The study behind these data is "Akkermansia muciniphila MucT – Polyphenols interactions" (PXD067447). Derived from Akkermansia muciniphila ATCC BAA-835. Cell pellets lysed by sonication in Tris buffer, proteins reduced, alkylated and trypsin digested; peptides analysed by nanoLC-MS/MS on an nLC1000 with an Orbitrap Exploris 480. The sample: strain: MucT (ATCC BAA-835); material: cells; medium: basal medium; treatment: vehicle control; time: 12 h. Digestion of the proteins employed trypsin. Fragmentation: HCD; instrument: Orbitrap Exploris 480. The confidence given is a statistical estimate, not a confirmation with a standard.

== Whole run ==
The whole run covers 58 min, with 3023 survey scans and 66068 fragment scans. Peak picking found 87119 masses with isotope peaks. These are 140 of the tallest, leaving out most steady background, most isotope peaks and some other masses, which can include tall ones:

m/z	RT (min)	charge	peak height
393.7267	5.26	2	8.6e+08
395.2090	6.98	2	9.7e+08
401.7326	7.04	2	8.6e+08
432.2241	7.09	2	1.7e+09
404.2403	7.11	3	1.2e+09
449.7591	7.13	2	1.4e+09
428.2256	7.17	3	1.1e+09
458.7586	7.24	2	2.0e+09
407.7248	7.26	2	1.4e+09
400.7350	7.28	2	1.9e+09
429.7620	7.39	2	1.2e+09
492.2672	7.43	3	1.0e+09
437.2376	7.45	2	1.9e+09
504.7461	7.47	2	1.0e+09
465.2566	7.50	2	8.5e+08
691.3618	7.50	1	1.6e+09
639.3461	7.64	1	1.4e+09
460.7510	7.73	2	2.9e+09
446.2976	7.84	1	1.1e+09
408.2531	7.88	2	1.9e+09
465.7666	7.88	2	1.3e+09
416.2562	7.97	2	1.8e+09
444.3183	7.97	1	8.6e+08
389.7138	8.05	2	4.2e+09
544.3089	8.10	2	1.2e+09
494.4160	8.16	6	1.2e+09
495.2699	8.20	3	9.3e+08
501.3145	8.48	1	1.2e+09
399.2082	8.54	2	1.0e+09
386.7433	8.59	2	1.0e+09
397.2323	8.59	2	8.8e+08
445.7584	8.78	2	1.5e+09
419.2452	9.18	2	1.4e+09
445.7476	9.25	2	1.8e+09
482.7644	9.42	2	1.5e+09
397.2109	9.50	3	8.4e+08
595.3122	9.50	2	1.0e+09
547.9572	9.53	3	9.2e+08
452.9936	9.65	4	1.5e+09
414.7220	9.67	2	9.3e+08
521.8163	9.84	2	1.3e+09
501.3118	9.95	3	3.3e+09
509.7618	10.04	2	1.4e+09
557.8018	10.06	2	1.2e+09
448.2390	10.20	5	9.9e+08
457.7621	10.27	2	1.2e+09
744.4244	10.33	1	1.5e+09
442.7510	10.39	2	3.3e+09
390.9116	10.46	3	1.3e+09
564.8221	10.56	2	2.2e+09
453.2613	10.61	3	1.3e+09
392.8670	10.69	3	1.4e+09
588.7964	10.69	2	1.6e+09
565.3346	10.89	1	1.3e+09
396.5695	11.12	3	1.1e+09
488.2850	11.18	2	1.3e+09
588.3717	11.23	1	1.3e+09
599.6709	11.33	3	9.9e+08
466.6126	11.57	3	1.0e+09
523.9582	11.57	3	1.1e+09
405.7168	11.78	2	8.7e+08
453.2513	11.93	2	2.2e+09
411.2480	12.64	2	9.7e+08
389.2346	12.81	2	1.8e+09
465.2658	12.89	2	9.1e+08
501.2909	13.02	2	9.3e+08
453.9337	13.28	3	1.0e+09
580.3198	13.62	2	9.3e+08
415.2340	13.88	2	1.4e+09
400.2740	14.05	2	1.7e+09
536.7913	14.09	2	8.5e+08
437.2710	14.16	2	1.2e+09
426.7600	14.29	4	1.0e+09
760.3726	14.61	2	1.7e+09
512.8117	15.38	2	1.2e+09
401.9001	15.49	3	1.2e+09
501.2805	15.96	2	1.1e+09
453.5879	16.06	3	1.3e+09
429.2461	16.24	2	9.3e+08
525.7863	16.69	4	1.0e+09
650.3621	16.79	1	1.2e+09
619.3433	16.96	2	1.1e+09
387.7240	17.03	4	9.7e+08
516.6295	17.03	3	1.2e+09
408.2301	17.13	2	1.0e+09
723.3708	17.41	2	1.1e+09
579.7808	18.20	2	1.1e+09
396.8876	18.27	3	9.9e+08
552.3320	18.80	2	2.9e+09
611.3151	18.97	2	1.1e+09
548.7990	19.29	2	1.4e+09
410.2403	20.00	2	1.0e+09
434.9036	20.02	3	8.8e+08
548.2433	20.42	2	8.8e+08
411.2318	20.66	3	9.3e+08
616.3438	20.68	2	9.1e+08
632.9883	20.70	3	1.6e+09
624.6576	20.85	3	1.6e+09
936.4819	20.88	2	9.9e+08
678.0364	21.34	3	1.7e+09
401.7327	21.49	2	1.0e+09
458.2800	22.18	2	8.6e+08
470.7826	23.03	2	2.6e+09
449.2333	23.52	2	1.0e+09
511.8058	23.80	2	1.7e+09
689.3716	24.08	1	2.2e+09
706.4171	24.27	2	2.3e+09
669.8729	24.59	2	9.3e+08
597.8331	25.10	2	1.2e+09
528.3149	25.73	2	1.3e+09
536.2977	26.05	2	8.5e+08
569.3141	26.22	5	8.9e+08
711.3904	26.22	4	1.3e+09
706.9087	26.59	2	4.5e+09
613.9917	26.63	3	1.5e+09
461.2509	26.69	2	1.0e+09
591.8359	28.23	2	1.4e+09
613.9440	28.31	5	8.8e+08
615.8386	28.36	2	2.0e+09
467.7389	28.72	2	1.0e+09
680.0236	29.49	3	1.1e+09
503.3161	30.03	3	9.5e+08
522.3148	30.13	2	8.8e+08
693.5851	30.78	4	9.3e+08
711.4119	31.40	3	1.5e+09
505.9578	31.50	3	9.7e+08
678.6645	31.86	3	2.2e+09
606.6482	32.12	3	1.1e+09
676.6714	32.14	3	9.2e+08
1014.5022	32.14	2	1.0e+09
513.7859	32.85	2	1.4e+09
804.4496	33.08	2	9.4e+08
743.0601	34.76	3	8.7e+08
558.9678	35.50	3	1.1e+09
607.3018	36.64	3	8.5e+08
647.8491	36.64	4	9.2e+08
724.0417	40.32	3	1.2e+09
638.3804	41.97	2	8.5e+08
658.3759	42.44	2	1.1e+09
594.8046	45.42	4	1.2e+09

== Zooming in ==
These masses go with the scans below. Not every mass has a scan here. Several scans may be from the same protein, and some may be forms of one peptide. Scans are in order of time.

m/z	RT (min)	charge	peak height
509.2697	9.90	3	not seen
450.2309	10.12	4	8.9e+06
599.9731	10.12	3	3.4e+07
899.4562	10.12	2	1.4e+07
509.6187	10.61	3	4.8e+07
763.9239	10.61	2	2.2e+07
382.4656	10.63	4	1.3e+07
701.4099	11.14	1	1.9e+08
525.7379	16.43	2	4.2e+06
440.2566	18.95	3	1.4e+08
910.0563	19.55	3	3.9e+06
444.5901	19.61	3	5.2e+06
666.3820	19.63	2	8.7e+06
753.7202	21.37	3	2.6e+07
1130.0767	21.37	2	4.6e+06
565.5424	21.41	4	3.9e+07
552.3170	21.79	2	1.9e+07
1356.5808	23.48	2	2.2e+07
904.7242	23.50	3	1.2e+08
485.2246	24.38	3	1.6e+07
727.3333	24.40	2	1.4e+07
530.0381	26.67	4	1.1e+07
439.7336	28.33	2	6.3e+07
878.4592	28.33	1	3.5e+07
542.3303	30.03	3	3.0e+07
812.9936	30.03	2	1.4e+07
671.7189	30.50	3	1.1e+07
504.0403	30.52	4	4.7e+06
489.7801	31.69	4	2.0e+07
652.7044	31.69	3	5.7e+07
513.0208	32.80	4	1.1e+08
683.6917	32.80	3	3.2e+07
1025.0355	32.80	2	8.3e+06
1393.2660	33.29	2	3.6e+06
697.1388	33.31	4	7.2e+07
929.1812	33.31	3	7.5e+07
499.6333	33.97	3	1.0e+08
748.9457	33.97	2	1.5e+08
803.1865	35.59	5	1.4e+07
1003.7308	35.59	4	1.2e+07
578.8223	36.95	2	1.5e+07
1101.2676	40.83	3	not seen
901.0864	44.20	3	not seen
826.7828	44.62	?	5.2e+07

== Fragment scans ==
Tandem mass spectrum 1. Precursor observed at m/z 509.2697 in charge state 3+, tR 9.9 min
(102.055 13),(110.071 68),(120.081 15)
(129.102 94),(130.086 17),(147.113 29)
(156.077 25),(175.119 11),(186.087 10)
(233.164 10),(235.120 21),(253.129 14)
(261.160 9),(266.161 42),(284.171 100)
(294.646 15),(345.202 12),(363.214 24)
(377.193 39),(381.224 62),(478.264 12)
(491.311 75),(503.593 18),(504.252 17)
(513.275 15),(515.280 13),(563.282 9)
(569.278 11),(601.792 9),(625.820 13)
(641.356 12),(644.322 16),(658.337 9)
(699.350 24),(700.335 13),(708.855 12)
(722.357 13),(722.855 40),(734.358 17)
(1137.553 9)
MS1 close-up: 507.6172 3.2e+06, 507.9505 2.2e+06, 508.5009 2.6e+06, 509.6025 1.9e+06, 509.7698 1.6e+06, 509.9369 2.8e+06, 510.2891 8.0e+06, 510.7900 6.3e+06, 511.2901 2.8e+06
Rank 1: KFLMETEKEKDK (high, 90%)
Protein: Uncharacterized protein (Amuc_1910, B2UNK8)
Assigned peaks:
147.11  y(1)
1137.55  y(9)
569.28  y(9)^2
625.82  y(10)^2
699.35  y(11)^2
129.10  y(1)-H2O
130.09  y(1)-NH3
503.59  p-NH3^3
102.06  imm. E
120.08  imm. F

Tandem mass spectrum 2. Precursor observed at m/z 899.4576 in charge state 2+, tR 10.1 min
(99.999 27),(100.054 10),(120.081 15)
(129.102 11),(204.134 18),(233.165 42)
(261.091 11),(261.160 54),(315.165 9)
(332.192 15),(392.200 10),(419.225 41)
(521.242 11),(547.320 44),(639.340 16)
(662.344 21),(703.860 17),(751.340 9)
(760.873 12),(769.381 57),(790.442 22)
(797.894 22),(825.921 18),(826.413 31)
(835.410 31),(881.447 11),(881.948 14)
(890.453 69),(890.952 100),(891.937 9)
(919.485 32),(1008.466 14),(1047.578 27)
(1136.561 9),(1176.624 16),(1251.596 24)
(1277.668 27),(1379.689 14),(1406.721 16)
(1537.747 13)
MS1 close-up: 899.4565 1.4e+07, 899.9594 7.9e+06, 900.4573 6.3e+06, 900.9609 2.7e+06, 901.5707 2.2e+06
Rank 1: FLMETEKEKDKSQGK (very high, 99%)
Protein: Uncharacterized protein (Amuc_1910, B2UNK8)
Assigned peaks:
204.13  y(2)
332.19  y(3)
419.23  y(4)
547.32  y(5)
662.34  y(6)
790.44  y(7)
919.49  y(8)
1047.58  y(9)
1176.62  y(10)
1277.67  y(11)
639.34  y(11)^2
1406.72  y(12)
703.86  y(12)^2
1537.75  y(13)
769.38  y(13)^2
825.92  y(14)^2
261.16  b(2)
392.20  b(3)
521.24  b(4)
751.34  b(6)
1008.47  b(8)
1136.56  b(9)
1251.60  b(10)
1379.69  b(11)
797.89  b(13)^2
129.10  y(1)-H2O
315.17  y(3)-NH3
760.87  y(13)-NH3^2
233.17  a(2)
890.45  p-H2O^2
890.95  p-NH3^2
261.09  internal ME
120.08  imm. F

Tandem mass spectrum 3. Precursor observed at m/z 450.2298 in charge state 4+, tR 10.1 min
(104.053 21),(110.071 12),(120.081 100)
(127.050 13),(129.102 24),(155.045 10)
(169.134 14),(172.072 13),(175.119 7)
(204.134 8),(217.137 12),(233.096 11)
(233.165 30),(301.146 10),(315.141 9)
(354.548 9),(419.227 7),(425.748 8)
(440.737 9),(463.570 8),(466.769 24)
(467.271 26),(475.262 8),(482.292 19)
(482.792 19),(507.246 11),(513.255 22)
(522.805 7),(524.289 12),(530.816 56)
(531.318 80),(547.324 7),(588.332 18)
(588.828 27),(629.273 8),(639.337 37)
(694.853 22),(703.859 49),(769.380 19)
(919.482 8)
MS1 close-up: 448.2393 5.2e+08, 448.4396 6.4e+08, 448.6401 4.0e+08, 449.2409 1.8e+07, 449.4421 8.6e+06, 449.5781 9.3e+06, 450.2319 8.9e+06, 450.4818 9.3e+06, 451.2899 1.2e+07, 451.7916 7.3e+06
The same neutral mass as scan 2, in a different charge state and at about the same time. The peaks in common include scan 2's y(2), y(4), y(5), y(8), y(11)^2, y(12)^2 and y(13)^2.
Rank 1: FLMETEKEKDKSQGK (high, 90%)
Protein: Uncharacterized protein (Amuc_1910, B2UNK8)
Assigned peaks:
204.13  y(2)
419.23  y(4)
547.32  y(5)
919.48  y(8)
524.29  y(9)^2
639.34  y(11)^2
703.86  y(12)^2
769.38  y(13)^2
513.26  y(13)^3
129.10  y(1)-H2O
694.85  y(12)-H2O^2
233.17  a(2)
104.05  imm. M
120.08  imm. F

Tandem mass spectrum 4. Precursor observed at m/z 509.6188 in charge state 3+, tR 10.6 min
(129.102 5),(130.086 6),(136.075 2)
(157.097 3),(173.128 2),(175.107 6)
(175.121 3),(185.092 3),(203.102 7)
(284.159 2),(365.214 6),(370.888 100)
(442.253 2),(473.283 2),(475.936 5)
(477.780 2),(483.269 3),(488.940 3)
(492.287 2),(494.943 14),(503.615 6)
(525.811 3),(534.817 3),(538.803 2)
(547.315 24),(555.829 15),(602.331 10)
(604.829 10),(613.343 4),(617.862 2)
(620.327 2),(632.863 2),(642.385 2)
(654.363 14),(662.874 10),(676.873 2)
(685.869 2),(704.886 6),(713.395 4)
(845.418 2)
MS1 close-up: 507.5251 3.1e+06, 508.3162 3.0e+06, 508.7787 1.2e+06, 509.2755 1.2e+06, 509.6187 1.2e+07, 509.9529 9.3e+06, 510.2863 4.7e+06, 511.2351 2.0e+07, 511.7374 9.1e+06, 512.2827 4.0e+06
Rank 1: TTVDPVRREQGIR (very high, 99%)
Protein: Uncharacterized protein (Amuc_1910, B2UNK8)
Assigned peaks:
175.12  y(1)
473.28  y(4)
602.33  y(5)
555.83  y(9)^2
613.34  y(10)^2
662.87  y(11)^2
442.25  y(11)^3
713.40  y(12)^2
475.94  y(12)^3
203.10  b(2)
620.33  b(11)^2
676.87  b(12)^2
547.32  y(9)-NH3^2
604.83  y(10)-NH3^2
654.36  y(11)-NH3^2
704.89  y(12)-NH3^2
185.09  b(2)-H2O
284.16  b(3)-H2O
175.11  a(2)
503.62  p-H2O^3

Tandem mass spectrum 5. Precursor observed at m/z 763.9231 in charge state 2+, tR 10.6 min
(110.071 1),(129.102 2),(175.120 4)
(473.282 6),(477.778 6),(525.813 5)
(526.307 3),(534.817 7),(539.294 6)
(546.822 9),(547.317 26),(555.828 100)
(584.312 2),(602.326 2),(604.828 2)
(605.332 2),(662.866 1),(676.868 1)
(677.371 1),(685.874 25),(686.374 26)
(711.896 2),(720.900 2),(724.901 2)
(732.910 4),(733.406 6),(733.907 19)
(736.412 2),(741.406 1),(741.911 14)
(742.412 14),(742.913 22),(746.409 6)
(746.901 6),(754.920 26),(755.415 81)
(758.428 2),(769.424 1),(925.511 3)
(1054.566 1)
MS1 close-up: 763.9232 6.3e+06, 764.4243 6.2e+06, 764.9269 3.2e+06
The same neutral mass as scan 4, at another charge and at about the same time. Shared peaks include that scan's b(12)^2, y(1), y(4), y(5) and y(9)^2.
Rank 1: TTVDPVRREQGIR (very high, 99%)
Protein: Uncharacterized protein (Amuc_1910, B2UNK8)
Assigned peaks:
175.12  y(1)
473.28  y(4)
602.33  y(5)
758.43  y(6)
555.83  y(9)^2
769.42  b(7)
925.51  b(8)
1054.57  b(9)
676.87  b(12)^2
584.31  y(5)-H2O
741.41  y(6)-NH3
546.82  y(9)-H2O^2
547.32  y(9)-NH3^2
604.83  y(10)-NH3^2
754.92  p-H2O^2
755.42  p-NH3^2
605.33  y(10)-NH3^2 iso1
677.37  b(12)^2 iso1

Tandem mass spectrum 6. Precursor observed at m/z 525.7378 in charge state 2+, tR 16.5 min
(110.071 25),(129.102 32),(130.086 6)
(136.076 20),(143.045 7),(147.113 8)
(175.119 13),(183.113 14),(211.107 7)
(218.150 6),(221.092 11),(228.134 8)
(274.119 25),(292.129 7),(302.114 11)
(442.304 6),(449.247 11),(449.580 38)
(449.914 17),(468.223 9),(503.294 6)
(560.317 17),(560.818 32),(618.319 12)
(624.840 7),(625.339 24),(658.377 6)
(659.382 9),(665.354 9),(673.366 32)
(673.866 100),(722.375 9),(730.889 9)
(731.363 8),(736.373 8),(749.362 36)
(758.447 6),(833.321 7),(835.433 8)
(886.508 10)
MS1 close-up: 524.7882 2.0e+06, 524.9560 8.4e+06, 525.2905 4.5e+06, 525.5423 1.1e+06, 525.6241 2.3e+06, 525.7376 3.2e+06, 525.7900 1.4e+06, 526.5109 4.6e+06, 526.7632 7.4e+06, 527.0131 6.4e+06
Rank 1: DWMDREAK (very high, 99%)
Protein: Uncharacterized protein (Amuc_1910, B2UNK8)
Assigned peaks:
147.11  y(1)
218.15  y(2)
503.29  y(4)
618.32  y(5)
749.36  y(6)
468.22  y(7)^2
302.11  b(2)
833.32  b(6)
129.10  y(1)-H2O
130.09  y(1)-NH3
274.12  a(2)

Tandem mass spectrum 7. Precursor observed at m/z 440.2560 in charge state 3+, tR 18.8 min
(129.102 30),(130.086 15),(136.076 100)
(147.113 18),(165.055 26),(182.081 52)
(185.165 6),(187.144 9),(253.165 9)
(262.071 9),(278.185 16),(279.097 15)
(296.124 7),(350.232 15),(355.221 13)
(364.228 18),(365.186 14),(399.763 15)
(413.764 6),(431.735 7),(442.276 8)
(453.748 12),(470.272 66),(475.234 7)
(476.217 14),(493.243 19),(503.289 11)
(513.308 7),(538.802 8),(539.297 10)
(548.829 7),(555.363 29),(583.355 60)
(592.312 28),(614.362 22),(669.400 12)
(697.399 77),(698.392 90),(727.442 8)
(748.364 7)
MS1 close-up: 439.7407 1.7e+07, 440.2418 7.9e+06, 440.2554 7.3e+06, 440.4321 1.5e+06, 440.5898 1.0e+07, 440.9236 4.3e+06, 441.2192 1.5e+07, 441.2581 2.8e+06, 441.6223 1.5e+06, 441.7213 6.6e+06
Rank 1: TLRDKLVQSMK (very high, 99%)
Protein: Uncharacterized protein (Amuc_1910, B2UNK8)
Assigned peaks:
147.11  y(1)
365.19  y(3)
493.24  y(4)
592.31  y(5)
614.36  b(5)
727.44  b(6)
364.23  b(6)^2
413.76  b(7)^2
129.10  y(1)-H2O
130.09  y(1)-NH3
475.23  y(4)-H2O
476.22  y(4)-NH3
355.22  b(6)-H2O^2
187.14  a(2)

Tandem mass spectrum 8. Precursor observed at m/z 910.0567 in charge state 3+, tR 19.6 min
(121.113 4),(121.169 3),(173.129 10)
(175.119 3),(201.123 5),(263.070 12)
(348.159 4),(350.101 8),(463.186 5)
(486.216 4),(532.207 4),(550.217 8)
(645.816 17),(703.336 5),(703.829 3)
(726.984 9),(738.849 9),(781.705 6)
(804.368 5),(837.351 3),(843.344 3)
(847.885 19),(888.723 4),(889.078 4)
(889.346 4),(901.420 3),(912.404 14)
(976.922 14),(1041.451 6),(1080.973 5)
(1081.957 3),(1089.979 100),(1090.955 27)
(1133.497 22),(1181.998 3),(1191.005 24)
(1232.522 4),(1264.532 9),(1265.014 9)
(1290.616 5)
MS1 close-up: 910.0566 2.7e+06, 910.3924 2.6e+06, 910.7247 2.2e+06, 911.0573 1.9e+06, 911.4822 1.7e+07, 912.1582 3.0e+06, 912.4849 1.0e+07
Rank 1: SLM(+15.99)DSPEEESMADGSSSSSAPRPAMR (very high, 99%)
Protein: Uncharacterized protein (Amuc_1910, B2UNK8)
Assigned peaks:
175.12  y(1)
1290.62  y(13)
645.82  y(13)^2
703.34  y(14)^2
738.85  y(15)^2
804.37  y(16)^2
847.89  y(17)^2
912.40  y(18)^2
976.92  y(19)^2
1041.45  y(20)^2
1089.98  y(21)^2
1133.50  y(22)^2
1191.01  y(23)^2
1264.53  y(24)^2
201.12  b(2)
348.16  b(3)
463.19  b(4)
550.22  b(5)
1080.97  y(21)-H2O^2
1182.00  y(23)-H2O^2
1232.52  y(24)-CH4SO^2
532.21  b(5)-H2O
173.13  a(2)
888.72  p-CH4SO^3
263.07  internal M(+15.99)D
350.10  internal M(+15.99)DS

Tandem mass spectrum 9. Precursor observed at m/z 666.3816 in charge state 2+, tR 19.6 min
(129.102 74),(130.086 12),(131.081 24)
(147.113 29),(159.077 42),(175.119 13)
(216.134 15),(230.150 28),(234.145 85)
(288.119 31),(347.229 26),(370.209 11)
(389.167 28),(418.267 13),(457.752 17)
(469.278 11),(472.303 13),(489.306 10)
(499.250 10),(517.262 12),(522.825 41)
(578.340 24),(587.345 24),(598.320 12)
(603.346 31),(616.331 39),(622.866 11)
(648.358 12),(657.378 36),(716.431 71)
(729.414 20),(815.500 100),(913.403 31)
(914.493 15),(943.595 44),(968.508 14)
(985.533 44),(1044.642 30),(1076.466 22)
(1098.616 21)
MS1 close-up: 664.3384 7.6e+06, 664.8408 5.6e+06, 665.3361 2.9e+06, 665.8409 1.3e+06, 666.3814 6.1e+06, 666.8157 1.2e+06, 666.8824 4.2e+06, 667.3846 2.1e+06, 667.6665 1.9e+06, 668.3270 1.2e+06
Rank 1: SAETKVINAAISK (very high, 99%)
Protein: Uncharacterized protein (Amuc_1910, B2UNK8)
Assigned peaks:
147.11  y(1)
234.15  y(2)
347.23  y(3)
418.27  y(4)
489.31  y(5)
603.35  y(6)
716.43  y(7)
815.50  y(8)
943.60  y(9)
472.30  y(9)^2
1044.64  y(10)
522.83  y(10)^2
587.35  y(11)^2
622.87  y(12)^2
159.08  b(2)
288.12  b(3)
389.17  b(4)
517.26  b(5)
616.33  b(6)
729.41  b(7)
914.49  b(9)
457.75  b(9)^2
985.53  b(10)
1098.62  b(11)
129.10  y(1)-H2O
130.09  y(1)-NH3
216.13  y(2)-H2O
578.34  y(11)-H2O^2
499.25  b(5)-H2O
598.32  b(6)-H2O
968.51  b(10)-NH3
131.08  a(2)
657.38  p-H2O^2
230.15  internal TK
370.21  internal INAA

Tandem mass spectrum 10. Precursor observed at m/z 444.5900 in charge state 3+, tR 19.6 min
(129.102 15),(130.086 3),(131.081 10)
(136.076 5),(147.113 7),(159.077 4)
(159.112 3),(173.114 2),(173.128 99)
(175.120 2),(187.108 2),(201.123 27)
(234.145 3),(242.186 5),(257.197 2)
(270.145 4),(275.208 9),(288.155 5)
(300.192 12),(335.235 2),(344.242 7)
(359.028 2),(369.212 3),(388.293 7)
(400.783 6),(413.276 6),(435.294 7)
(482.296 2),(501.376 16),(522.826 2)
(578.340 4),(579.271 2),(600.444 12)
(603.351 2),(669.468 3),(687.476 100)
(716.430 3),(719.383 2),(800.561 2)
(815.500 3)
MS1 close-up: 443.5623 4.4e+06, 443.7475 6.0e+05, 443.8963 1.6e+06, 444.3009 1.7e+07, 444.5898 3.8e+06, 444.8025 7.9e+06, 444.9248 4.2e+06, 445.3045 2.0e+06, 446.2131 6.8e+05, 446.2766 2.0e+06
The same neutral mass as scan 9, in a different charge state and at about the same time. Shared peaks include that scan's b(2), y(1), y(2), y(6), y(7), y(8) and y(10)^2.
Rank 1: SAETKVINAAISK (very high, 99%)
Protein: Uncharacterized protein (Amuc_1910, B2UNK8)
Assigned peaks:
147.11  y(1)
234.15  y(2)
603.35  y(6)
716.43  y(7)
815.50  y(8)
522.83  y(10)^2
159.08  b(2)
129.10  y(1)-H2O
130.09  y(1)-NH3
201.12  y(4)-NH3^2
578.34  y(11)-H2O^2
131.08  a(2)
Probably co-isolated: SLSVLLKK, charge 2, m/z 444.30; its peaks: y(2) 275.21, b(3) 288.16, y(3) 388.29, y(4) 501.38, y(5) 600.44, y(6) 687.48, y(7) 800.56

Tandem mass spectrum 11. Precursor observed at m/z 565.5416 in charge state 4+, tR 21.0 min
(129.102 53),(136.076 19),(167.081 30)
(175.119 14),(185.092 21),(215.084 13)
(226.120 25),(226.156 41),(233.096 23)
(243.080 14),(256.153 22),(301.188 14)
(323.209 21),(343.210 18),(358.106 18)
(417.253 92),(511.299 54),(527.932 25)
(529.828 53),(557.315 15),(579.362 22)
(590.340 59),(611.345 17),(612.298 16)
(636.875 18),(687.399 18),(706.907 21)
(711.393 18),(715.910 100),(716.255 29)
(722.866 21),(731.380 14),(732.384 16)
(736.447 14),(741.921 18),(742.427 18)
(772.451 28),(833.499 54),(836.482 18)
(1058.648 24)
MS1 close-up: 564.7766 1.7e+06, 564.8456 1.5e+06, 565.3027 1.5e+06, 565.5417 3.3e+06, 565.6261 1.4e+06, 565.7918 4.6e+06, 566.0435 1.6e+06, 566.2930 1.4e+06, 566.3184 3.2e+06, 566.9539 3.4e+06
Rank 1: EMDDPGAIGTDVPKPPKPAPAR (very high, 99%)
Protein: Uncharacterized protein (Amuc_1910, B2UNK8)
Assigned peaks:
175.12  y(1)
343.21  y(3)
511.30  y(5)
256.15  y(5)^2
736.45  y(7)
833.50  y(8)
417.25  y(8)^2
1058.65  y(10)
529.83  y(10)^2
579.36  y(11)^2
636.88  y(12)^2
687.40  y(13)^2
715.91  y(14)^2
772.45  y(15)^2
836.48  y(17)^2
590.34  y(18)^3
716.26  b(7)
706.91  y(14)-H2O^2
243.08  b(2)-H2O
358.11  b(3)-H2O
233.10  a(2)
226.12  internal PGA
226.16  internal PK
323.21  internal PKP

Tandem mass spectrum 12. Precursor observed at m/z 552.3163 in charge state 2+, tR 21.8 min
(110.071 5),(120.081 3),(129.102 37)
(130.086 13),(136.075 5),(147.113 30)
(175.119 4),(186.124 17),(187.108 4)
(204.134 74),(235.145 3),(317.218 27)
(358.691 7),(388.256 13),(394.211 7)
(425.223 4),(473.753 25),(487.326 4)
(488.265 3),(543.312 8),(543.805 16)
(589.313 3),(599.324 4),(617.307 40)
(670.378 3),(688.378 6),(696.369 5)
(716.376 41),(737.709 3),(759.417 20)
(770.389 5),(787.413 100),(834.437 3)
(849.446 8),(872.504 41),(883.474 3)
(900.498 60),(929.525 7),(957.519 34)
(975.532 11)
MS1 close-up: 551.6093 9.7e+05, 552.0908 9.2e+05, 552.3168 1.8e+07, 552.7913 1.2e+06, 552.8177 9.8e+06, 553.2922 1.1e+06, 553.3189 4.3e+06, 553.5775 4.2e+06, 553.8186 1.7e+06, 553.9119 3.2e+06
Rank 1: RISMEVALGK (very high, 99%)
Protein: Uncharacterized protein (Amuc_1910, B2UNK8)
Assigned peaks:
147.11  y(1)
204.13  y(2)
317.22  y(3)
388.26  y(4)
487.33  y(5)
834.44  y(8)
488.27  b(4)
617.31  b(5)
716.38  b(6)
358.69  b(6)^2
787.41  b(7)
394.21  b(7)^2
900.50  b(8)
957.52  b(9)
129.10  y(1)-H2O
130.09  y(1)-NH3
186.12  y(2)-H2O
187.11  y(2)-NH3
770.39  b(7)-NH3
883.47  b(8)-NH3
589.31  a(5)
688.38  a(6)
759.42  a(7)
872.50  a(8)
929.53  a(9)
543.31  p-H2O^2
543.81  p-NH3^2

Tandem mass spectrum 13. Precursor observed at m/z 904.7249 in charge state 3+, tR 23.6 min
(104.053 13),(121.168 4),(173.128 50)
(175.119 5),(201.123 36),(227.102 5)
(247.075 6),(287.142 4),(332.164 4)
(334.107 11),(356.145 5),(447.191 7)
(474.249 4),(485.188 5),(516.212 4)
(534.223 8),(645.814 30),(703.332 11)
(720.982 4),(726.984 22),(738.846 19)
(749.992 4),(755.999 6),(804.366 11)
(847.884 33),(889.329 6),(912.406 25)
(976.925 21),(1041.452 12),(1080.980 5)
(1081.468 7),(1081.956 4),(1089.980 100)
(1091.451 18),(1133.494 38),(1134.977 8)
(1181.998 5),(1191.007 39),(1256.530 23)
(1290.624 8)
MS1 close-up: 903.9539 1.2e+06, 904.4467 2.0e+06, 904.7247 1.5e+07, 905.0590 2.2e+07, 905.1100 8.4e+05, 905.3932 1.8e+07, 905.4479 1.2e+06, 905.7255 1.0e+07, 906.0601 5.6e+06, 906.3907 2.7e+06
Relative to scan 8, this peptide measures about 16.00 Da lighter. Shared peaks include that scan's y(16)^2, y(17)^2, y(18)^2, y(19)^2, y(20)^2, y(21)^2, y(22)^2 and y(23)^2. Shifted by that mass, divided by the ion's charge: that scan's b(3) to 332.16, b(4) to 447.19, b(5) to 534.22, y(24)^2 to 1256.53.
Rank 1: SLMDSPEEESMADGSSSSSAPRPAMR (very high, 99%)
Protein: Uncharacterized protein (Amuc_1910, B2UNK8)
Assigned peaks:
175.12  y(1)
474.25  y(4)
1290.62  y(13)
645.81  y(13)^2
703.33  y(14)^2
738.85  y(15)^2
804.37  y(16)^2
847.88  y(17)^2
912.41  y(18)^2
976.93  y(19)^2
1041.45  y(20)^2
1089.98  y(21)^2
1133.49  y(22)^2
1191.01  y(23)^2
1256.53  y(24)^2
201.12  b(2)
332.16  b(3)
447.19  b(4)
534.22  b(5)
1081.47  y(21)-NH3^2
1182.00  y(23)-H2O^2
516.21  b(5)-H2O
173.13  a(2)
227.10  internal PE
247.08  internal MD
334.11  internal MDS
356.15  internal PEE
485.19  internal PEEE
104.05  imm. M

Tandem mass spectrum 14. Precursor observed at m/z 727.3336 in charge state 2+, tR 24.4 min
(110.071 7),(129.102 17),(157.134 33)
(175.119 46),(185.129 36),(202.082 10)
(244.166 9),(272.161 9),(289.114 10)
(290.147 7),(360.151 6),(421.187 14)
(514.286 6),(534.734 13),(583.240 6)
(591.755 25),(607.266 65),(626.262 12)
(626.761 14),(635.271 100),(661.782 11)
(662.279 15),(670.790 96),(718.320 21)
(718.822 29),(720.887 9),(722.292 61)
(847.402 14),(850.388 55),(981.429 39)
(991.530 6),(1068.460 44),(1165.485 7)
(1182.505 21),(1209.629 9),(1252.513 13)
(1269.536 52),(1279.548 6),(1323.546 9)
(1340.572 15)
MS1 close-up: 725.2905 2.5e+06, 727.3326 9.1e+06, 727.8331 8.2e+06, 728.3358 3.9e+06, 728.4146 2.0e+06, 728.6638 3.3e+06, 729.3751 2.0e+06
Rank 1: IASNSMKDWMDR (very high, 99%)
Protein: Uncharacterized protein (Amuc_1910, B2UNK8)
Assigned peaks:
175.12  y(1)
290.15  y(2)
421.19  y(3)
607.27  y(4)
722.29  y(5)
850.39  y(6)
981.43  y(7)
1068.46  y(8)
534.73  y(8)^2
1182.51  y(9)
591.76  y(9)^2
1269.54  y(10)
635.27  y(10)^2
1340.57  y(11)
670.79  y(11)^2
185.13  b(2)
272.16  b(3)
847.40  b(8)
1279.55  b(11)
1165.49  y(9)-NH3
583.24  y(9)-NH3^2
1252.51  y(10)-NH3
626.26  y(10)-H2O^2
626.76  y(10)-NH3^2
1323.55  y(11)-NH3
661.78  y(11)-H2O^2
662.28  y(11)-NH3^2
157.13  a(2)
244.17  a(3)
718.32  p-H2O^2
718.82  p-NH3^2
202.08  internal SN
289.11  internal SNS
360.15  internal ASNS

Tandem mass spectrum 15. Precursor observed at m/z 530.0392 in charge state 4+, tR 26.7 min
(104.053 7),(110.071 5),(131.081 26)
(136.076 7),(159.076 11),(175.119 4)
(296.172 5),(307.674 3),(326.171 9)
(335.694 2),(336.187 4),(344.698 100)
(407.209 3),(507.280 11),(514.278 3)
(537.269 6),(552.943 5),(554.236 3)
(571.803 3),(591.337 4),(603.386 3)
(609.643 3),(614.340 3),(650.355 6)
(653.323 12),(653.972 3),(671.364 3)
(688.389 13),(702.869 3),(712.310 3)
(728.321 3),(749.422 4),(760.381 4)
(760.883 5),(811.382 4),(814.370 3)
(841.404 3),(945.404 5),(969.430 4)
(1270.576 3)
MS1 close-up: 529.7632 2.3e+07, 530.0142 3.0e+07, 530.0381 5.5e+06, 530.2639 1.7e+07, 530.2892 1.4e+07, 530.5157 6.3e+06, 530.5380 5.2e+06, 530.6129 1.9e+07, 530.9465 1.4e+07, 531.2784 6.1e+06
Rank 1: LNSAGRDPGAAYDLLIQSKK (low, 60%)
Protein: Uncharacterized protein (Amuc_1910, B2UNK8), if the peptide is right
Assigned peaks:
603.39  y(5)
1270.58  b(13)-H2O
136.08  imm. Y
Probably co-isolated: SAMGLHDVYEPLDPPYRR, charge 4, m/z 529.76; its peaks: b(2) 159.08, y(1) 175.12, y(4) 591.34, y(5) 688.39, b(7) 712.31, b(8) 811.38

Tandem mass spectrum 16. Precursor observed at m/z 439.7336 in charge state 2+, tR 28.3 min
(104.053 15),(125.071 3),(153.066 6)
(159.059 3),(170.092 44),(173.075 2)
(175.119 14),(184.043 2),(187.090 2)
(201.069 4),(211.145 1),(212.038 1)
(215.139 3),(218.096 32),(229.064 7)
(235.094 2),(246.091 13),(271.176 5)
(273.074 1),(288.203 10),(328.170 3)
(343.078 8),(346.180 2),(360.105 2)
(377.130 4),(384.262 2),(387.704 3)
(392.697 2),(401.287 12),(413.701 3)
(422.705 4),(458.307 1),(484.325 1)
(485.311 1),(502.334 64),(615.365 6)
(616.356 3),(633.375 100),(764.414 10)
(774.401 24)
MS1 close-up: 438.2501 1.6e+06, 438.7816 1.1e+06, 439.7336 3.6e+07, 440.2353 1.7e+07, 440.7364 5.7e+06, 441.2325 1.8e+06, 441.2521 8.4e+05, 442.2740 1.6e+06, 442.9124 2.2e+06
Rank 1: NMMTLIR (very high, 99%)
Protein: Uncharacterized protein (Amuc_1910, B2UNK8)
Assigned peaks:
175.12  y(1)
288.20  y(2)
401.29  y(3)
502.33  y(4)
633.38  y(5)
764.41  y(6)
246.09  b(2)
377.13  b(3)
271.18  y(2)-NH3
384.26  y(3)-NH3
484.33  y(4)-H2O
485.31  y(4)-NH3
615.37  y(5)-H2O
229.06  b(2)-NH3
360.11  b(3)-NH3
218.10  a(2)
215.14  internal TL
328.17  internal MTL-H2O
346.18  internal MTL
104.05  imm. M

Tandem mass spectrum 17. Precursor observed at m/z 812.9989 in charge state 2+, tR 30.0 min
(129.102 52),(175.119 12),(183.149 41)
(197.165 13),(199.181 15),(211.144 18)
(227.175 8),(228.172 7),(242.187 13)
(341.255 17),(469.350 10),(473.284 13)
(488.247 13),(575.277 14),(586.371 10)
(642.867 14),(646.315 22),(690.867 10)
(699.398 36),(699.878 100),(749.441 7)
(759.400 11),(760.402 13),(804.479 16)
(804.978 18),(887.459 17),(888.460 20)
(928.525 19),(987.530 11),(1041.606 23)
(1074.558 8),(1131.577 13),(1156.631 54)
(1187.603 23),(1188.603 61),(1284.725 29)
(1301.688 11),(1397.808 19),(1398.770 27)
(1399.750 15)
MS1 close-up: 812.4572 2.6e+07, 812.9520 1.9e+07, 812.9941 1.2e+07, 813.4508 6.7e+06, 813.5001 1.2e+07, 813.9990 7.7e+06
Rank 1: KVIKDLDNLLALNR (high, 90%)
Protein: Uncharacterized protein (Amuc_1910, B2UNK8)
Assigned peaks:
175.12  y(1)
473.28  y(4)
586.37  y(5)
928.53  y(8)
1041.61  y(9)
1156.63  y(10)
1284.73  y(11)
642.87  y(11)^2
1397.81  y(12)
228.17  b(2)
341.26  b(3)
469.35  b(4)
211.14  b(2)-NH3
804.48  p-NH3^2
804.98  p-NH3^2 iso1
Probably co-isolated: LLPIGGSVQIASPSER, charge 2, m/z 812.45; its peaks: b(2) 227.18, y(4) 488.25, y(5) 575.28, y(6) 646.32, y(7) 759.40, y(8) 887.46, y(12) 1187.60

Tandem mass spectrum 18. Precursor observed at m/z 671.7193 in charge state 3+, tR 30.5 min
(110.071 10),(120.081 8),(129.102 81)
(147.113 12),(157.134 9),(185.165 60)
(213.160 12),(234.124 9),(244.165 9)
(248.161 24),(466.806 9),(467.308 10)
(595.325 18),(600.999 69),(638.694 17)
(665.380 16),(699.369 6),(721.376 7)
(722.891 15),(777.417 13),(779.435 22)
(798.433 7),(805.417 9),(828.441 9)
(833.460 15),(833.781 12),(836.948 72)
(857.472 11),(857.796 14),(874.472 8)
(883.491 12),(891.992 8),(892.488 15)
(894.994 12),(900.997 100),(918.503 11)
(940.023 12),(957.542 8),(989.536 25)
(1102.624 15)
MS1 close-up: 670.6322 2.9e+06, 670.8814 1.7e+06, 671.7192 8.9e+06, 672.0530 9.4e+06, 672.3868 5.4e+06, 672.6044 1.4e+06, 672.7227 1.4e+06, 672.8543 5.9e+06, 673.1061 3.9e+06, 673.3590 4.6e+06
Rank 1: VIKDLDNLLALNRSAETK (very high, 99%)
Protein: Uncharacterized protein (Amuc_1910, B2UNK8)
Assigned peaks:
147.11  y(1)
248.16  y(2)
805.42  y(7)
918.50  y(8)
989.54  y(9)
1102.62  y(10)
665.38  y(12)^2
722.89  y(13)^2
779.44  y(14)^2
836.95  y(15)^2
901.00  y(16)^2
601.00  y(16)^3
957.54  y(17)^2
638.69  y(17)^3
213.16  b(2)
798.43  b(7)
883.49  b(16)^2
129.10  y(1)-H2O
828.44  y(15)-NH3^2
891.99  y(16)-H2O^2
892.49  y(16)-NH3^2
185.17  a(2)

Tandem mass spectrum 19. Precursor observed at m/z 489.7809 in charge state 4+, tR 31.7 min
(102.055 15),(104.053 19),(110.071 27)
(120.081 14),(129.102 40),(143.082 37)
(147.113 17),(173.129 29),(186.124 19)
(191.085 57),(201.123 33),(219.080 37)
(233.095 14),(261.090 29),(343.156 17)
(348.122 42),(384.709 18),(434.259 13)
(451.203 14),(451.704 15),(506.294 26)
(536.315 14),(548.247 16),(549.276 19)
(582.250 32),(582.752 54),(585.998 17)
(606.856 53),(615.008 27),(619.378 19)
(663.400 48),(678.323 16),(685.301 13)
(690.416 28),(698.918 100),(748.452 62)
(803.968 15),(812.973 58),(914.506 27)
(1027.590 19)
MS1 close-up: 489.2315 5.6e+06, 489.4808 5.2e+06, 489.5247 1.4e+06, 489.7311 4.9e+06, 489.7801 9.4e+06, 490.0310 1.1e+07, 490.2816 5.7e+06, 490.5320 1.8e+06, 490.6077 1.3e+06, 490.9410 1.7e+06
Rank 1: ISMEVALGKISHAISSGKK (very high, 99%)
Protein: Uncharacterized protein (Amuc_1910, B2UNK8)
Assigned peaks:
147.11  y(1)
506.29  y(5)
619.38  y(6)
690.42  y(7)
914.51  y(9)
1027.59  y(10)
606.86  y(12)^2
663.40  y(13)^2
698.92  y(14)^2
748.45  y(15)^2
812.97  y(16)^2
586.00  y(17)^3
615.01  y(18)^3
201.12  b(2)
129.10  y(1)-H2O
803.97  y(16)-H2O^2
173.13  a(2)
186.12  internal GK
191.09  internal SM-CO
219.08  internal SM
233.10  internal ME-CO
261.09  internal ME
348.12  internal SME
102.06  imm. E
104.05  imm. M
110.07  imm. H

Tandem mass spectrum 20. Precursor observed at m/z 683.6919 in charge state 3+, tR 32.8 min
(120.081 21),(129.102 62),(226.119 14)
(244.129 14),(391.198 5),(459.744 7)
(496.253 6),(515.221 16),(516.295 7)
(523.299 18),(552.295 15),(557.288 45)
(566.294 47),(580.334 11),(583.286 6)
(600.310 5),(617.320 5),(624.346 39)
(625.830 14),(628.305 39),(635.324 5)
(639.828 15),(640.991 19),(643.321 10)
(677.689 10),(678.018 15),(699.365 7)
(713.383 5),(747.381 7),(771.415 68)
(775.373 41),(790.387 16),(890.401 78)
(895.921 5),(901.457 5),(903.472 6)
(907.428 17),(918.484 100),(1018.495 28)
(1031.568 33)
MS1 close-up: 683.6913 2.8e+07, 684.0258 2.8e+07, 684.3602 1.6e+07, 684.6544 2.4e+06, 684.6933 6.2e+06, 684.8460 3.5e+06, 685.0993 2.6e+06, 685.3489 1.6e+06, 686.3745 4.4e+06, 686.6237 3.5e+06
Rank 1: NRDEIFDKLFFTGYRK (very high, 99%)
Protein: Uncharacterized protein (Amuc_1910, B2UNK8)
Assigned peaks:
523.30  y(4)
624.35  y(5)
771.42  y(6)
918.48  y(7)
459.74  y(7)^2
1031.57  y(8)
580.33  y(9)^2
515.22  b(4)
628.31  b(5)
775.37  b(6)
890.40  b(7)
1018.50  b(8)
566.29  b(9)^2
639.83  b(10)^2
129.10  y(1)-H2O
901.46  y(7)-NH3
557.29  b(9)-H2O^2
600.31  a(5)
747.38  a(6)
677.69  p-H2O^3
678.02  p-NH3^3
244.13  internal DK
391.20  internal FDK
120.08  imm. F

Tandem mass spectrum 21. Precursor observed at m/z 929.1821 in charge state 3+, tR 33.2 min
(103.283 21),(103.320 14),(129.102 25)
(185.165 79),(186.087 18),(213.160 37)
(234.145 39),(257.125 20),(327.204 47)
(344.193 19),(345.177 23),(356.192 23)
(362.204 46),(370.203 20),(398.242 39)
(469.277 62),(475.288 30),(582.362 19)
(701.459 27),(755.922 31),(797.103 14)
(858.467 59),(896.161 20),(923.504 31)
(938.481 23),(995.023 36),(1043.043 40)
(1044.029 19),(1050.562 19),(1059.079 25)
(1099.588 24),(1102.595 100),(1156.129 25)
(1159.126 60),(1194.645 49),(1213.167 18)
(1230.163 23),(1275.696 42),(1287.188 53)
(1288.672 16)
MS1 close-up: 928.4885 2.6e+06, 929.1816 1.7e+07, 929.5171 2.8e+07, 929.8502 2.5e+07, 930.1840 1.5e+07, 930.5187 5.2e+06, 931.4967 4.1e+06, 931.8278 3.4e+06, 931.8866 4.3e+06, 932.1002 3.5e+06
Rank 1: VINAAISKLNSAGRDPGAAYDLLIQSK (very high, 99%)
Protein: Uncharacterized protein (Amuc_1910, B2UNK8)
Assigned peaks:
234.15  y(2)
362.20  y(3)
475.29  y(4)
701.46  y(6)
1275.70  y(12)
938.48  y(18)^2
995.02  y(19)^2
1059.08  y(20)^2
1102.60  y(21)^2
1159.13  y(22)^2
1194.65  y(23)^2
1230.16  y(24)^2
1287.19  y(25)^2
858.47  y(25)^3
896.16  y(26)^3
213.16  b(2)
327.20  b(3)
398.24  b(4)
469.28  b(5)
582.36  b(6)
755.92  b(15)^2
1043.04  b(21)^2
1099.59  b(22)^2
1156.13  b(23)^2
129.10  y(1)-H2O
344.19  y(3)-H2O
345.18  y(3)-NH3
1050.56  y(20)-NH3^2
185.17  a(2)
923.50  p-NH3^3
186.09  internal NA
257.13  internal NAA

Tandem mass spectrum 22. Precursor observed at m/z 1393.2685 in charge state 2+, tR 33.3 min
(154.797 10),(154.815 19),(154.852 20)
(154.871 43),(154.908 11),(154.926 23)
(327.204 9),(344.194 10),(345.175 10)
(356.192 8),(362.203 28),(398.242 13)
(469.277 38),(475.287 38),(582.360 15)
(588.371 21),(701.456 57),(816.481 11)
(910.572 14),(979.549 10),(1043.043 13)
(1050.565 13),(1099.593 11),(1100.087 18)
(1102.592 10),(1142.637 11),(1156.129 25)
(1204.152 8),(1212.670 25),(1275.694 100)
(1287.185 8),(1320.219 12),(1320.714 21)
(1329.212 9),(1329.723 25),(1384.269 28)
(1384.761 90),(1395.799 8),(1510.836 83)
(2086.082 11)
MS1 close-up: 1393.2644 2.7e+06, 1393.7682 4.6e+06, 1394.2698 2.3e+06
Same neutral mass as scan 21, in a different charge state and at about the same time. Shared peaks include scan 21's b(22)^2, b(23)^2, y(3), y(4), y(6), y(12), y(21)^2 and y(25)^2.
Rank 1: VINAAISKLNSAGRDPGAAYDLLIQSK (very high, 99%)
Protein: Uncharacterized protein (Amuc_1910, B2UNK8)
Assigned peaks:
362.20  y(3)
475.29  y(4)
588.37  y(5)
701.46  y(6)
816.48  y(7)
979.55  y(8)
1050.57  y(9)
1275.69  y(12)
1102.59  y(21)^2
1287.19  y(25)^2
327.20  b(3)
398.24  b(4)
469.28  b(5)
582.36  b(6)
910.57  b(9)
1395.80  b(14)
1510.84  b(15)
1043.04  b(21)^2
1099.59  b(22)^2
1156.13  b(23)^2
1212.67  b(24)^2
1320.22  b(26)^2
344.19  y(3)-H2O
345.18  y(3)-NH3
1204.15  b(24)-NH3^2
1384.27  p-H2O^2
1384.76  p-NH3^2
1100.09  b(22)^2 iso1
1320.71  b(26)^2 iso1

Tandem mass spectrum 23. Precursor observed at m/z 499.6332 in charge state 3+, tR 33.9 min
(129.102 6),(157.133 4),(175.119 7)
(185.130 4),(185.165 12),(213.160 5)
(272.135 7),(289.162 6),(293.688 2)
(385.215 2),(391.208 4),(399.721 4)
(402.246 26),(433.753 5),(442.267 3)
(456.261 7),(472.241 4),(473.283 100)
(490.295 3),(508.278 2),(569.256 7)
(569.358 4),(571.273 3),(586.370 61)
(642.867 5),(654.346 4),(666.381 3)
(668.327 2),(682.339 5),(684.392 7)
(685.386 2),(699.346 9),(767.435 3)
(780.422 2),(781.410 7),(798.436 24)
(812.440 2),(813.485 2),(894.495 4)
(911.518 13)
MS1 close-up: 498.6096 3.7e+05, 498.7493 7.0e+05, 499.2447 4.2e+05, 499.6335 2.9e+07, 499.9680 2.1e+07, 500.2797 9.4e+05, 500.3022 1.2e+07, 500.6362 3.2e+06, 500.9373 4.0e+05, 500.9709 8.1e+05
Against scan 17, this peptide measures about 128.11 Da lighter. The peaks in common include scan 17's y(1), y(4), y(5) and y(11)^2.
Rank 1: VIKDLDNLLALNR (very high, 99%)
Protein: Uncharacterized protein (Amuc_1910, B2UNK8)
Assigned peaks:
175.12  y(1)
289.16  y(2)
402.25  y(3)
473.28  y(4)
586.37  y(5)
293.69  y(5)^2
642.87  y(11)^2
213.16  b(2)
684.39  b(6)
798.44  b(7)
399.72  b(7)^2
911.52  b(8)
456.26  b(8)^2
272.14  y(2)-NH3
385.22  y(3)-NH3
666.38  b(6)-H2O
780.42  b(7)-H2O
781.41  b(7)-NH3
391.21  b(7)-NH3^2
894.50  b(8)-NH3
185.17  a(2)
157.13  internal LA-CO
185.13  internal LA
472.24  internal KDLD

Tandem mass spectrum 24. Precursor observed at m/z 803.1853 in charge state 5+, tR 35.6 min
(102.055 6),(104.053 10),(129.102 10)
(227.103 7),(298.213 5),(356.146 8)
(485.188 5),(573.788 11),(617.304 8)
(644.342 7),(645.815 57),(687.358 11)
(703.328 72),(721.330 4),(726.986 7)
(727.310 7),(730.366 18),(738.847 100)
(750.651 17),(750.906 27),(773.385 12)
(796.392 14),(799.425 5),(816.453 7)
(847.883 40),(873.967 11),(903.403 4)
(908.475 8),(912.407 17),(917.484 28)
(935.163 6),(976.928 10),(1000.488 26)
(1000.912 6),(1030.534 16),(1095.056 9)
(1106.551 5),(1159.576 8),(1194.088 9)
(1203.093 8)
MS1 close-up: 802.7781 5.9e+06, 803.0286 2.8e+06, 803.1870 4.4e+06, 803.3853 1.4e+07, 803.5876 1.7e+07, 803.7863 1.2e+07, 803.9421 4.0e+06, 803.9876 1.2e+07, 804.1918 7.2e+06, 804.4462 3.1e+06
Against scan 13, this peptide measures about 1299.74 Da heavier. Recurring here: that scan's y(13)^2, y(14)^2, y(15)^2, y(17)^2, y(18)^2 and y(19)^2.
Rank 1: TLRDKLVQSMKSLMDSPEEESMADGSSSSSAPRPAMR (high, 90%)
Protein: Uncharacterized protein (Amuc_1910, B2UNK8)
Assigned peaks:
573.79  y(11)^2
617.30  y(12)^2
645.82  y(13)^2
703.33  y(14)^2
738.85  y(15)^2
847.88  y(17)^2
912.41  y(18)^2
976.93  y(19)^2
726.99  y(21)^3
816.45  b(14)^2
873.97  b(15)^2
917.48  b(16)^2
644.34  b(17)^3
1030.53  b(18)^2
687.36  b(18)^3
1095.06  b(19)^2
730.37  b(19)^3
1159.58  b(20)^2
773.39  b(20)^3
1203.09  b(21)^2
903.40  y(18)-H2O^2
908.48  b(16)-H2O^2
1194.09  b(21)-H2O^2
227.10  internal PE
356.15  internal PEE
485.19  internal PEEE
102.06  imm. E
104.05  imm. M

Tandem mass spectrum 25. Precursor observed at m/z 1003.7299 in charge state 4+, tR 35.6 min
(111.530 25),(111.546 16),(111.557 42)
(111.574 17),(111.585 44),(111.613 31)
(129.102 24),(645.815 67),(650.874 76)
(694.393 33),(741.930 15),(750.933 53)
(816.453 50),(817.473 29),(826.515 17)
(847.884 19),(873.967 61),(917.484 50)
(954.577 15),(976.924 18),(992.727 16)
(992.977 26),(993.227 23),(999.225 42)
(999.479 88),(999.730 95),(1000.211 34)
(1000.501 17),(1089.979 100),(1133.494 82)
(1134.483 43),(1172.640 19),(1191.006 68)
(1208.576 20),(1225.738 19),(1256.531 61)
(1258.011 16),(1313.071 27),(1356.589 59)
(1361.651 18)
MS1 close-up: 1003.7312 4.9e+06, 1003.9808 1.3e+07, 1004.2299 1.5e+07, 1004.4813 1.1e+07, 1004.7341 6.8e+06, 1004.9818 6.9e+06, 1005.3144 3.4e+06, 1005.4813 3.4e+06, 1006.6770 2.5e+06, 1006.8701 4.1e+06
Same neutral mass as scan 24, at another charge and at about the same time. Recurring here: that scan's b(14)^2, b(15)^2, b(16)^2, y(13)^2, y(17)^2 and y(19)^2.
Rank 1: TLRDKLVQSMKSLMDSPEEESMADGSSSSSAPRPAMR (high, 90%)
Protein: Uncharacterized protein (Amuc_1910, B2UNK8)
Assigned peaks:
645.82  y(13)^2
847.88  y(17)^2
976.92  y(19)^2
1089.98  y(21)^2
1133.49  y(22)^2
1191.01  y(23)^2
1256.53  y(24)^2
1313.07  y(25)^2
1356.59  y(26)^2
826.52  b(7)
954.58  b(8)
1172.64  b(10)
650.87  b(11)^2
694.39  b(12)^2
750.93  b(13)^2
816.45  b(14)^2
873.97  b(15)^2
917.48  b(16)^2
1361.65  b(24)^2
741.93  b(13)-H2O^2
999.23  p-H2O^4
999.48  p-NH3^4
999.73  p-NH3^4 iso1

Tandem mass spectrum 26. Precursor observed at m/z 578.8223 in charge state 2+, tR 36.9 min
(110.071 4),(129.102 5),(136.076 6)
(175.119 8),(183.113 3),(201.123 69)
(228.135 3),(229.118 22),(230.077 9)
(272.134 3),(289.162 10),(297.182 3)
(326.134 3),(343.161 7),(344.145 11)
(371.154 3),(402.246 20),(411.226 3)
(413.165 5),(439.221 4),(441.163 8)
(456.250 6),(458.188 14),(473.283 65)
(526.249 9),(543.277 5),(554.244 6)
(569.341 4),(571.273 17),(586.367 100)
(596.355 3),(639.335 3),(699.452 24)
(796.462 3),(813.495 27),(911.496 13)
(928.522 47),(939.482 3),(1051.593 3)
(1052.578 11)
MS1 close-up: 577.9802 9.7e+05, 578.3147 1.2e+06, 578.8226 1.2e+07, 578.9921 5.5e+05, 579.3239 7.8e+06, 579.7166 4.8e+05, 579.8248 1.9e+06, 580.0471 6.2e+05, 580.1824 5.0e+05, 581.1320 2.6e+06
Against scan 23, this peptide measures about 340.25 Da lighter. Recurring here: that scan's y(1), y(2), y(3), y(4) and y(5). Shifted by that mass: scan 23's b(6) to 344.15 (b(3) here), b(7) to 458.19 (b(4) here), b(8) to 571.27 (b(5) here).
Rank 1: DLDNLLALNR (very high, 99%)
Protein: Uncharacterized protein (Amuc_1910, B2UNK8)
Assigned peaks:
175.12  y(1)
289.16  y(2)
402.25  y(3)
473.28  y(4)
586.37  y(5)
699.45  y(6)
813.50  y(7)
928.52  y(8)
229.12  b(2)
344.15  b(3)
458.19  b(4)
571.27  b(5)
272.13  y(2)-NH3
569.34  y(5)-NH3
796.46  y(7)-NH3
911.50  y(8)-NH3
326.13  b(3)-H2O
441.16  b(4)-NH3
554.24  b(5)-NH3
201.12  a(2)
543.28  a(5)
228.14  internal NL
230.08  internal DN
343.16  internal LDN

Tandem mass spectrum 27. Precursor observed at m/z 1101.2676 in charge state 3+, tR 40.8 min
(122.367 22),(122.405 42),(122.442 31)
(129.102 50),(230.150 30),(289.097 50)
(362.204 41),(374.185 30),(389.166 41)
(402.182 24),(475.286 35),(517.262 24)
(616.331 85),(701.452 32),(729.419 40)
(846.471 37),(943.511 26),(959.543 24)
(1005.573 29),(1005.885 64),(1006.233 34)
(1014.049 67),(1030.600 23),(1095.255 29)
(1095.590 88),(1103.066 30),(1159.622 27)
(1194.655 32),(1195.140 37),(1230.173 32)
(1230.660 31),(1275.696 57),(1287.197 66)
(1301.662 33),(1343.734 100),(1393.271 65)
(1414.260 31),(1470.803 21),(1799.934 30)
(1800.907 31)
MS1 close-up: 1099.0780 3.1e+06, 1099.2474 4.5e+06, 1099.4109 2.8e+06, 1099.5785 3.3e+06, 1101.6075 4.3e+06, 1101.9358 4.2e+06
Against scan 21, this peptide measures about 516.26 Da heavier. Shared peaks include scan 21's y(3), y(4), y(6), y(12), y(23)^2, y(24)^2 and y(25)^2. Shifted by that mass, divided by the ion's charge: scan 21's b(2) to 729.42 (b(7) here), b(15)^2 to 1014.05 (b(20)^2 here), b(23)^2 to 1414.26 (b(28)^2 here).
Rank 1: SAETKVINAAISKLNSAGRDPGAAYDLLIQSK (high, 90%)
Protein: Uncharacterized protein (Amuc_1910, B2UNK8)
Assigned peaks:
362.20  y(3)
475.29  y(4)
701.45  y(6)
1275.70  y(12)
1194.66  y(23)^2
1230.17  y(24)^2
1287.20  y(25)^2
1343.73  y(26)^2
1393.27  y(27)^2
389.17  b(4)
517.26  b(5)
616.33  b(6)
729.42  b(7)
1014.05  b(20)^2
1414.26  b(28)^2
1470.80  b(29)^2
129.10  y(1)-H2O
1095.26  p-H2O^3
1095.59  p-NH3^3
230.15  internal TK

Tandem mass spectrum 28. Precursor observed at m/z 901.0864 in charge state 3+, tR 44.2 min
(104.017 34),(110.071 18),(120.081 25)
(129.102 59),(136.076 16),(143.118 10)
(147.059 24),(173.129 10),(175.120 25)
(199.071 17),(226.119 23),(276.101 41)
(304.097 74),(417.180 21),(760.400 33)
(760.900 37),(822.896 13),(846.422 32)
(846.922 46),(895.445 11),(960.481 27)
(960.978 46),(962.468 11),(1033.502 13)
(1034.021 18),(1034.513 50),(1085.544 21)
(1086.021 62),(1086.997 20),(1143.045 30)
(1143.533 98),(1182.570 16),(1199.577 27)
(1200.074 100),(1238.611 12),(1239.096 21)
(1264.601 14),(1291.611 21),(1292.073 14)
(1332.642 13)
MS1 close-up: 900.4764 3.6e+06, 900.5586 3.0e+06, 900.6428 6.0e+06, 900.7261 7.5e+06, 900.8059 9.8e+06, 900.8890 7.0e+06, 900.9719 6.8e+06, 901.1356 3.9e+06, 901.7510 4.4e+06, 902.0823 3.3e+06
Rank 1: C(+71.04)ELDCFDLGDQANATRNMMTLIR (low, 40%)
Protein: Uncharacterized protein (Amuc_1910, B2UNK8), if the peptide is right
Assigned peaks:
175.12  y(1)
760.40  y(13)^2
846.42  y(15)^2
960.48  y(17)^2
1034.02  y(18)^2
1143.05  y(20)^2
1199.58  y(21)^2
304.10  b(2)
417.18  b(3)
147.06  a(1)
276.10  a(2)
120.08  imm. F
760.90  y(13)^2 iso1
846.92  y(15)^2 iso1
960.98  y(17)^2 iso1

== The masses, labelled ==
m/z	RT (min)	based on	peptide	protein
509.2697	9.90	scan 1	KFLMETEKEKDK	Uncharacterized protein (B2UNK8)
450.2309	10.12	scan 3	FLMETEKEKDKSQGK	Uncharacterized protein (B2UNK8)
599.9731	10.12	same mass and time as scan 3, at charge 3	FLMETEKEKDKSQGK	Uncharacterized protein (B2UNK8)
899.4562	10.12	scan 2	FLMETEKEKDKSQGK	Uncharacterized protein (B2UNK8)
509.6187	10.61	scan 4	TTVDPVRREQGIR	Uncharacterized protein (B2UNK8)
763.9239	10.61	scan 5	TTVDPVRREQGIR	Uncharacterized protein (B2UNK8)
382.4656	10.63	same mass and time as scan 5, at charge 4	TTVDPVRREQGIR	Uncharacterized protein (B2UNK8)
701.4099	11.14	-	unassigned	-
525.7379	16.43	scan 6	DWMDREAK	Uncharacterized protein (B2UNK8)
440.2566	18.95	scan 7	TLRDKLVQSMK	Uncharacterized protein (B2UNK8)
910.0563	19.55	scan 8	SLM(+15.99)DSPEEESMADGSSSSSAPRPAMR	Uncharacterized protein (B2UNK8)
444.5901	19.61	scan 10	SAETKVINAAISK	Uncharacterized protein (B2UNK8)
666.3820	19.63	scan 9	SAETKVINAAISK	Uncharacterized protein (B2UNK8)
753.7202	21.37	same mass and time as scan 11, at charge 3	EMDDPGAIGTDVPKPPKPAPAR	Uncharacterized protein (B2UNK8)
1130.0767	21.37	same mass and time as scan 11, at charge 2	EMDDPGAIGTDVPKPPKPAPAR	Uncharacterized protein (B2UNK8)
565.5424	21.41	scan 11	EMDDPGAIGTDVPKPPKPAPAR	Uncharacterized protein (B2UNK8)
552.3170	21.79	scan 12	RISMEVALGK	Uncharacterized protein (B2UNK8)
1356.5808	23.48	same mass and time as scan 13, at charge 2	SLMDSPEEESMADGSSSSSAPRPAMR	Uncharacterized protein (B2UNK8)
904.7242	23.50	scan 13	SLMDSPEEESMADGSSSSSAPRPAMR	Uncharacterized protein (B2UNK8)
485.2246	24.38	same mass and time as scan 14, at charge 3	IASNSMKDWMDR	Uncharacterized protein (B2UNK8)
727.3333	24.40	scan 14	IASNSMKDWMDR	Uncharacterized protein (B2UNK8)
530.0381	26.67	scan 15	LNSAGRDPGAAYDLLIQSKK (uncertain)	Uncharacterized protein (B2UNK8), if the peptide is right
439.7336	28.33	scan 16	NMMTLIR	Uncharacterized protein (B2UNK8)
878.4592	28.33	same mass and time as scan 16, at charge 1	NMMTLIR	Uncharacterized protein (B2UNK8)
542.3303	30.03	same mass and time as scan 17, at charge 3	KVIKDLDNLLALNR	Uncharacterized protein (B2UNK8)
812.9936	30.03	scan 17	KVIKDLDNLLALNR	Uncharacterized protein (B2UNK8)
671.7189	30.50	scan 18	VIKDLDNLLALNRSAETK	Uncharacterized protein (B2UNK8)
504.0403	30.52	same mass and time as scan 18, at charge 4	VIKDLDNLLALNRSAETK	Uncharacterized protein (B2UNK8)
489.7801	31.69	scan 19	ISMEVALGKISHAISSGKK	Uncharacterized protein (B2UNK8)
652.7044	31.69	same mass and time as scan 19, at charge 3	ISMEVALGKISHAISSGKK	Uncharacterized protein (B2UNK8)
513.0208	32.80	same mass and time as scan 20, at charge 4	NRDEIFDKLFFTGYRK	Uncharacterized protein (B2UNK8)
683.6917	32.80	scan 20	NRDEIFDKLFFTGYRK	Uncharacterized protein (B2UNK8)
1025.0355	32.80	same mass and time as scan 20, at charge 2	NRDEIFDKLFFTGYRK	Uncharacterized protein (B2UNK8)
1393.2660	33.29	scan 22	VINAAISKLNSAGRDPGAAYDLLIQSK	Uncharacterized protein (B2UNK8)
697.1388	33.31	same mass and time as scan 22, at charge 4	VINAAISKLNSAGRDPGAAYDLLIQSK	Uncharacterized protein (B2UNK8)
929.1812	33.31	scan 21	VINAAISKLNSAGRDPGAAYDLLIQSK	Uncharacterized protein (B2UNK8)
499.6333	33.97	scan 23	VIKDLDNLLALNR	Uncharacterized protein (B2UNK8)
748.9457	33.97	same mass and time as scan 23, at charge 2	VIKDLDNLLALNR	Uncharacterized protein (B2UNK8)
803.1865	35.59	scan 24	TLRDKLVQSMKSLMDSPEEESMADGSSSSSAPRPAMR	Uncharacterized protein (B2UNK8)
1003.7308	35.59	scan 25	TLRDKLVQSMKSLMDSPEEESMADGSSSSSAPRPAMR	Uncharacterized protein (B2UNK8)
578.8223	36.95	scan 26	DLDNLLALNR	Uncharacterized protein (B2UNK8)
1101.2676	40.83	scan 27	SAETKVINAAISKLNSAGRDPGAAYDLLIQSK	Uncharacterized protein (B2UNK8)
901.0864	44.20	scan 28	C(+71.04)ELDCFDLGDQANATRNMMTLIR (only a guess)	Uncharacterized protein (B2UNK8), if the peptide is right
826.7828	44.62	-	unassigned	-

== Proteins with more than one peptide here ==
- Scans 1, 2, 3, 4, 5, 6, 7, 8, 9, 10, 11, 12, 13, 14, 16, 17, 18, 19, 20, 21, 22, 23, 24, 25, 26 and 27: 20 peptides of Uncharacterized protein (Amuc_1910, B2UNK8). These scans cover residues 31-92, 96-110, 231-246, 260-279, 325-381 and 397-418 of its 426 residues. Scans 15 and 28 may belong here too.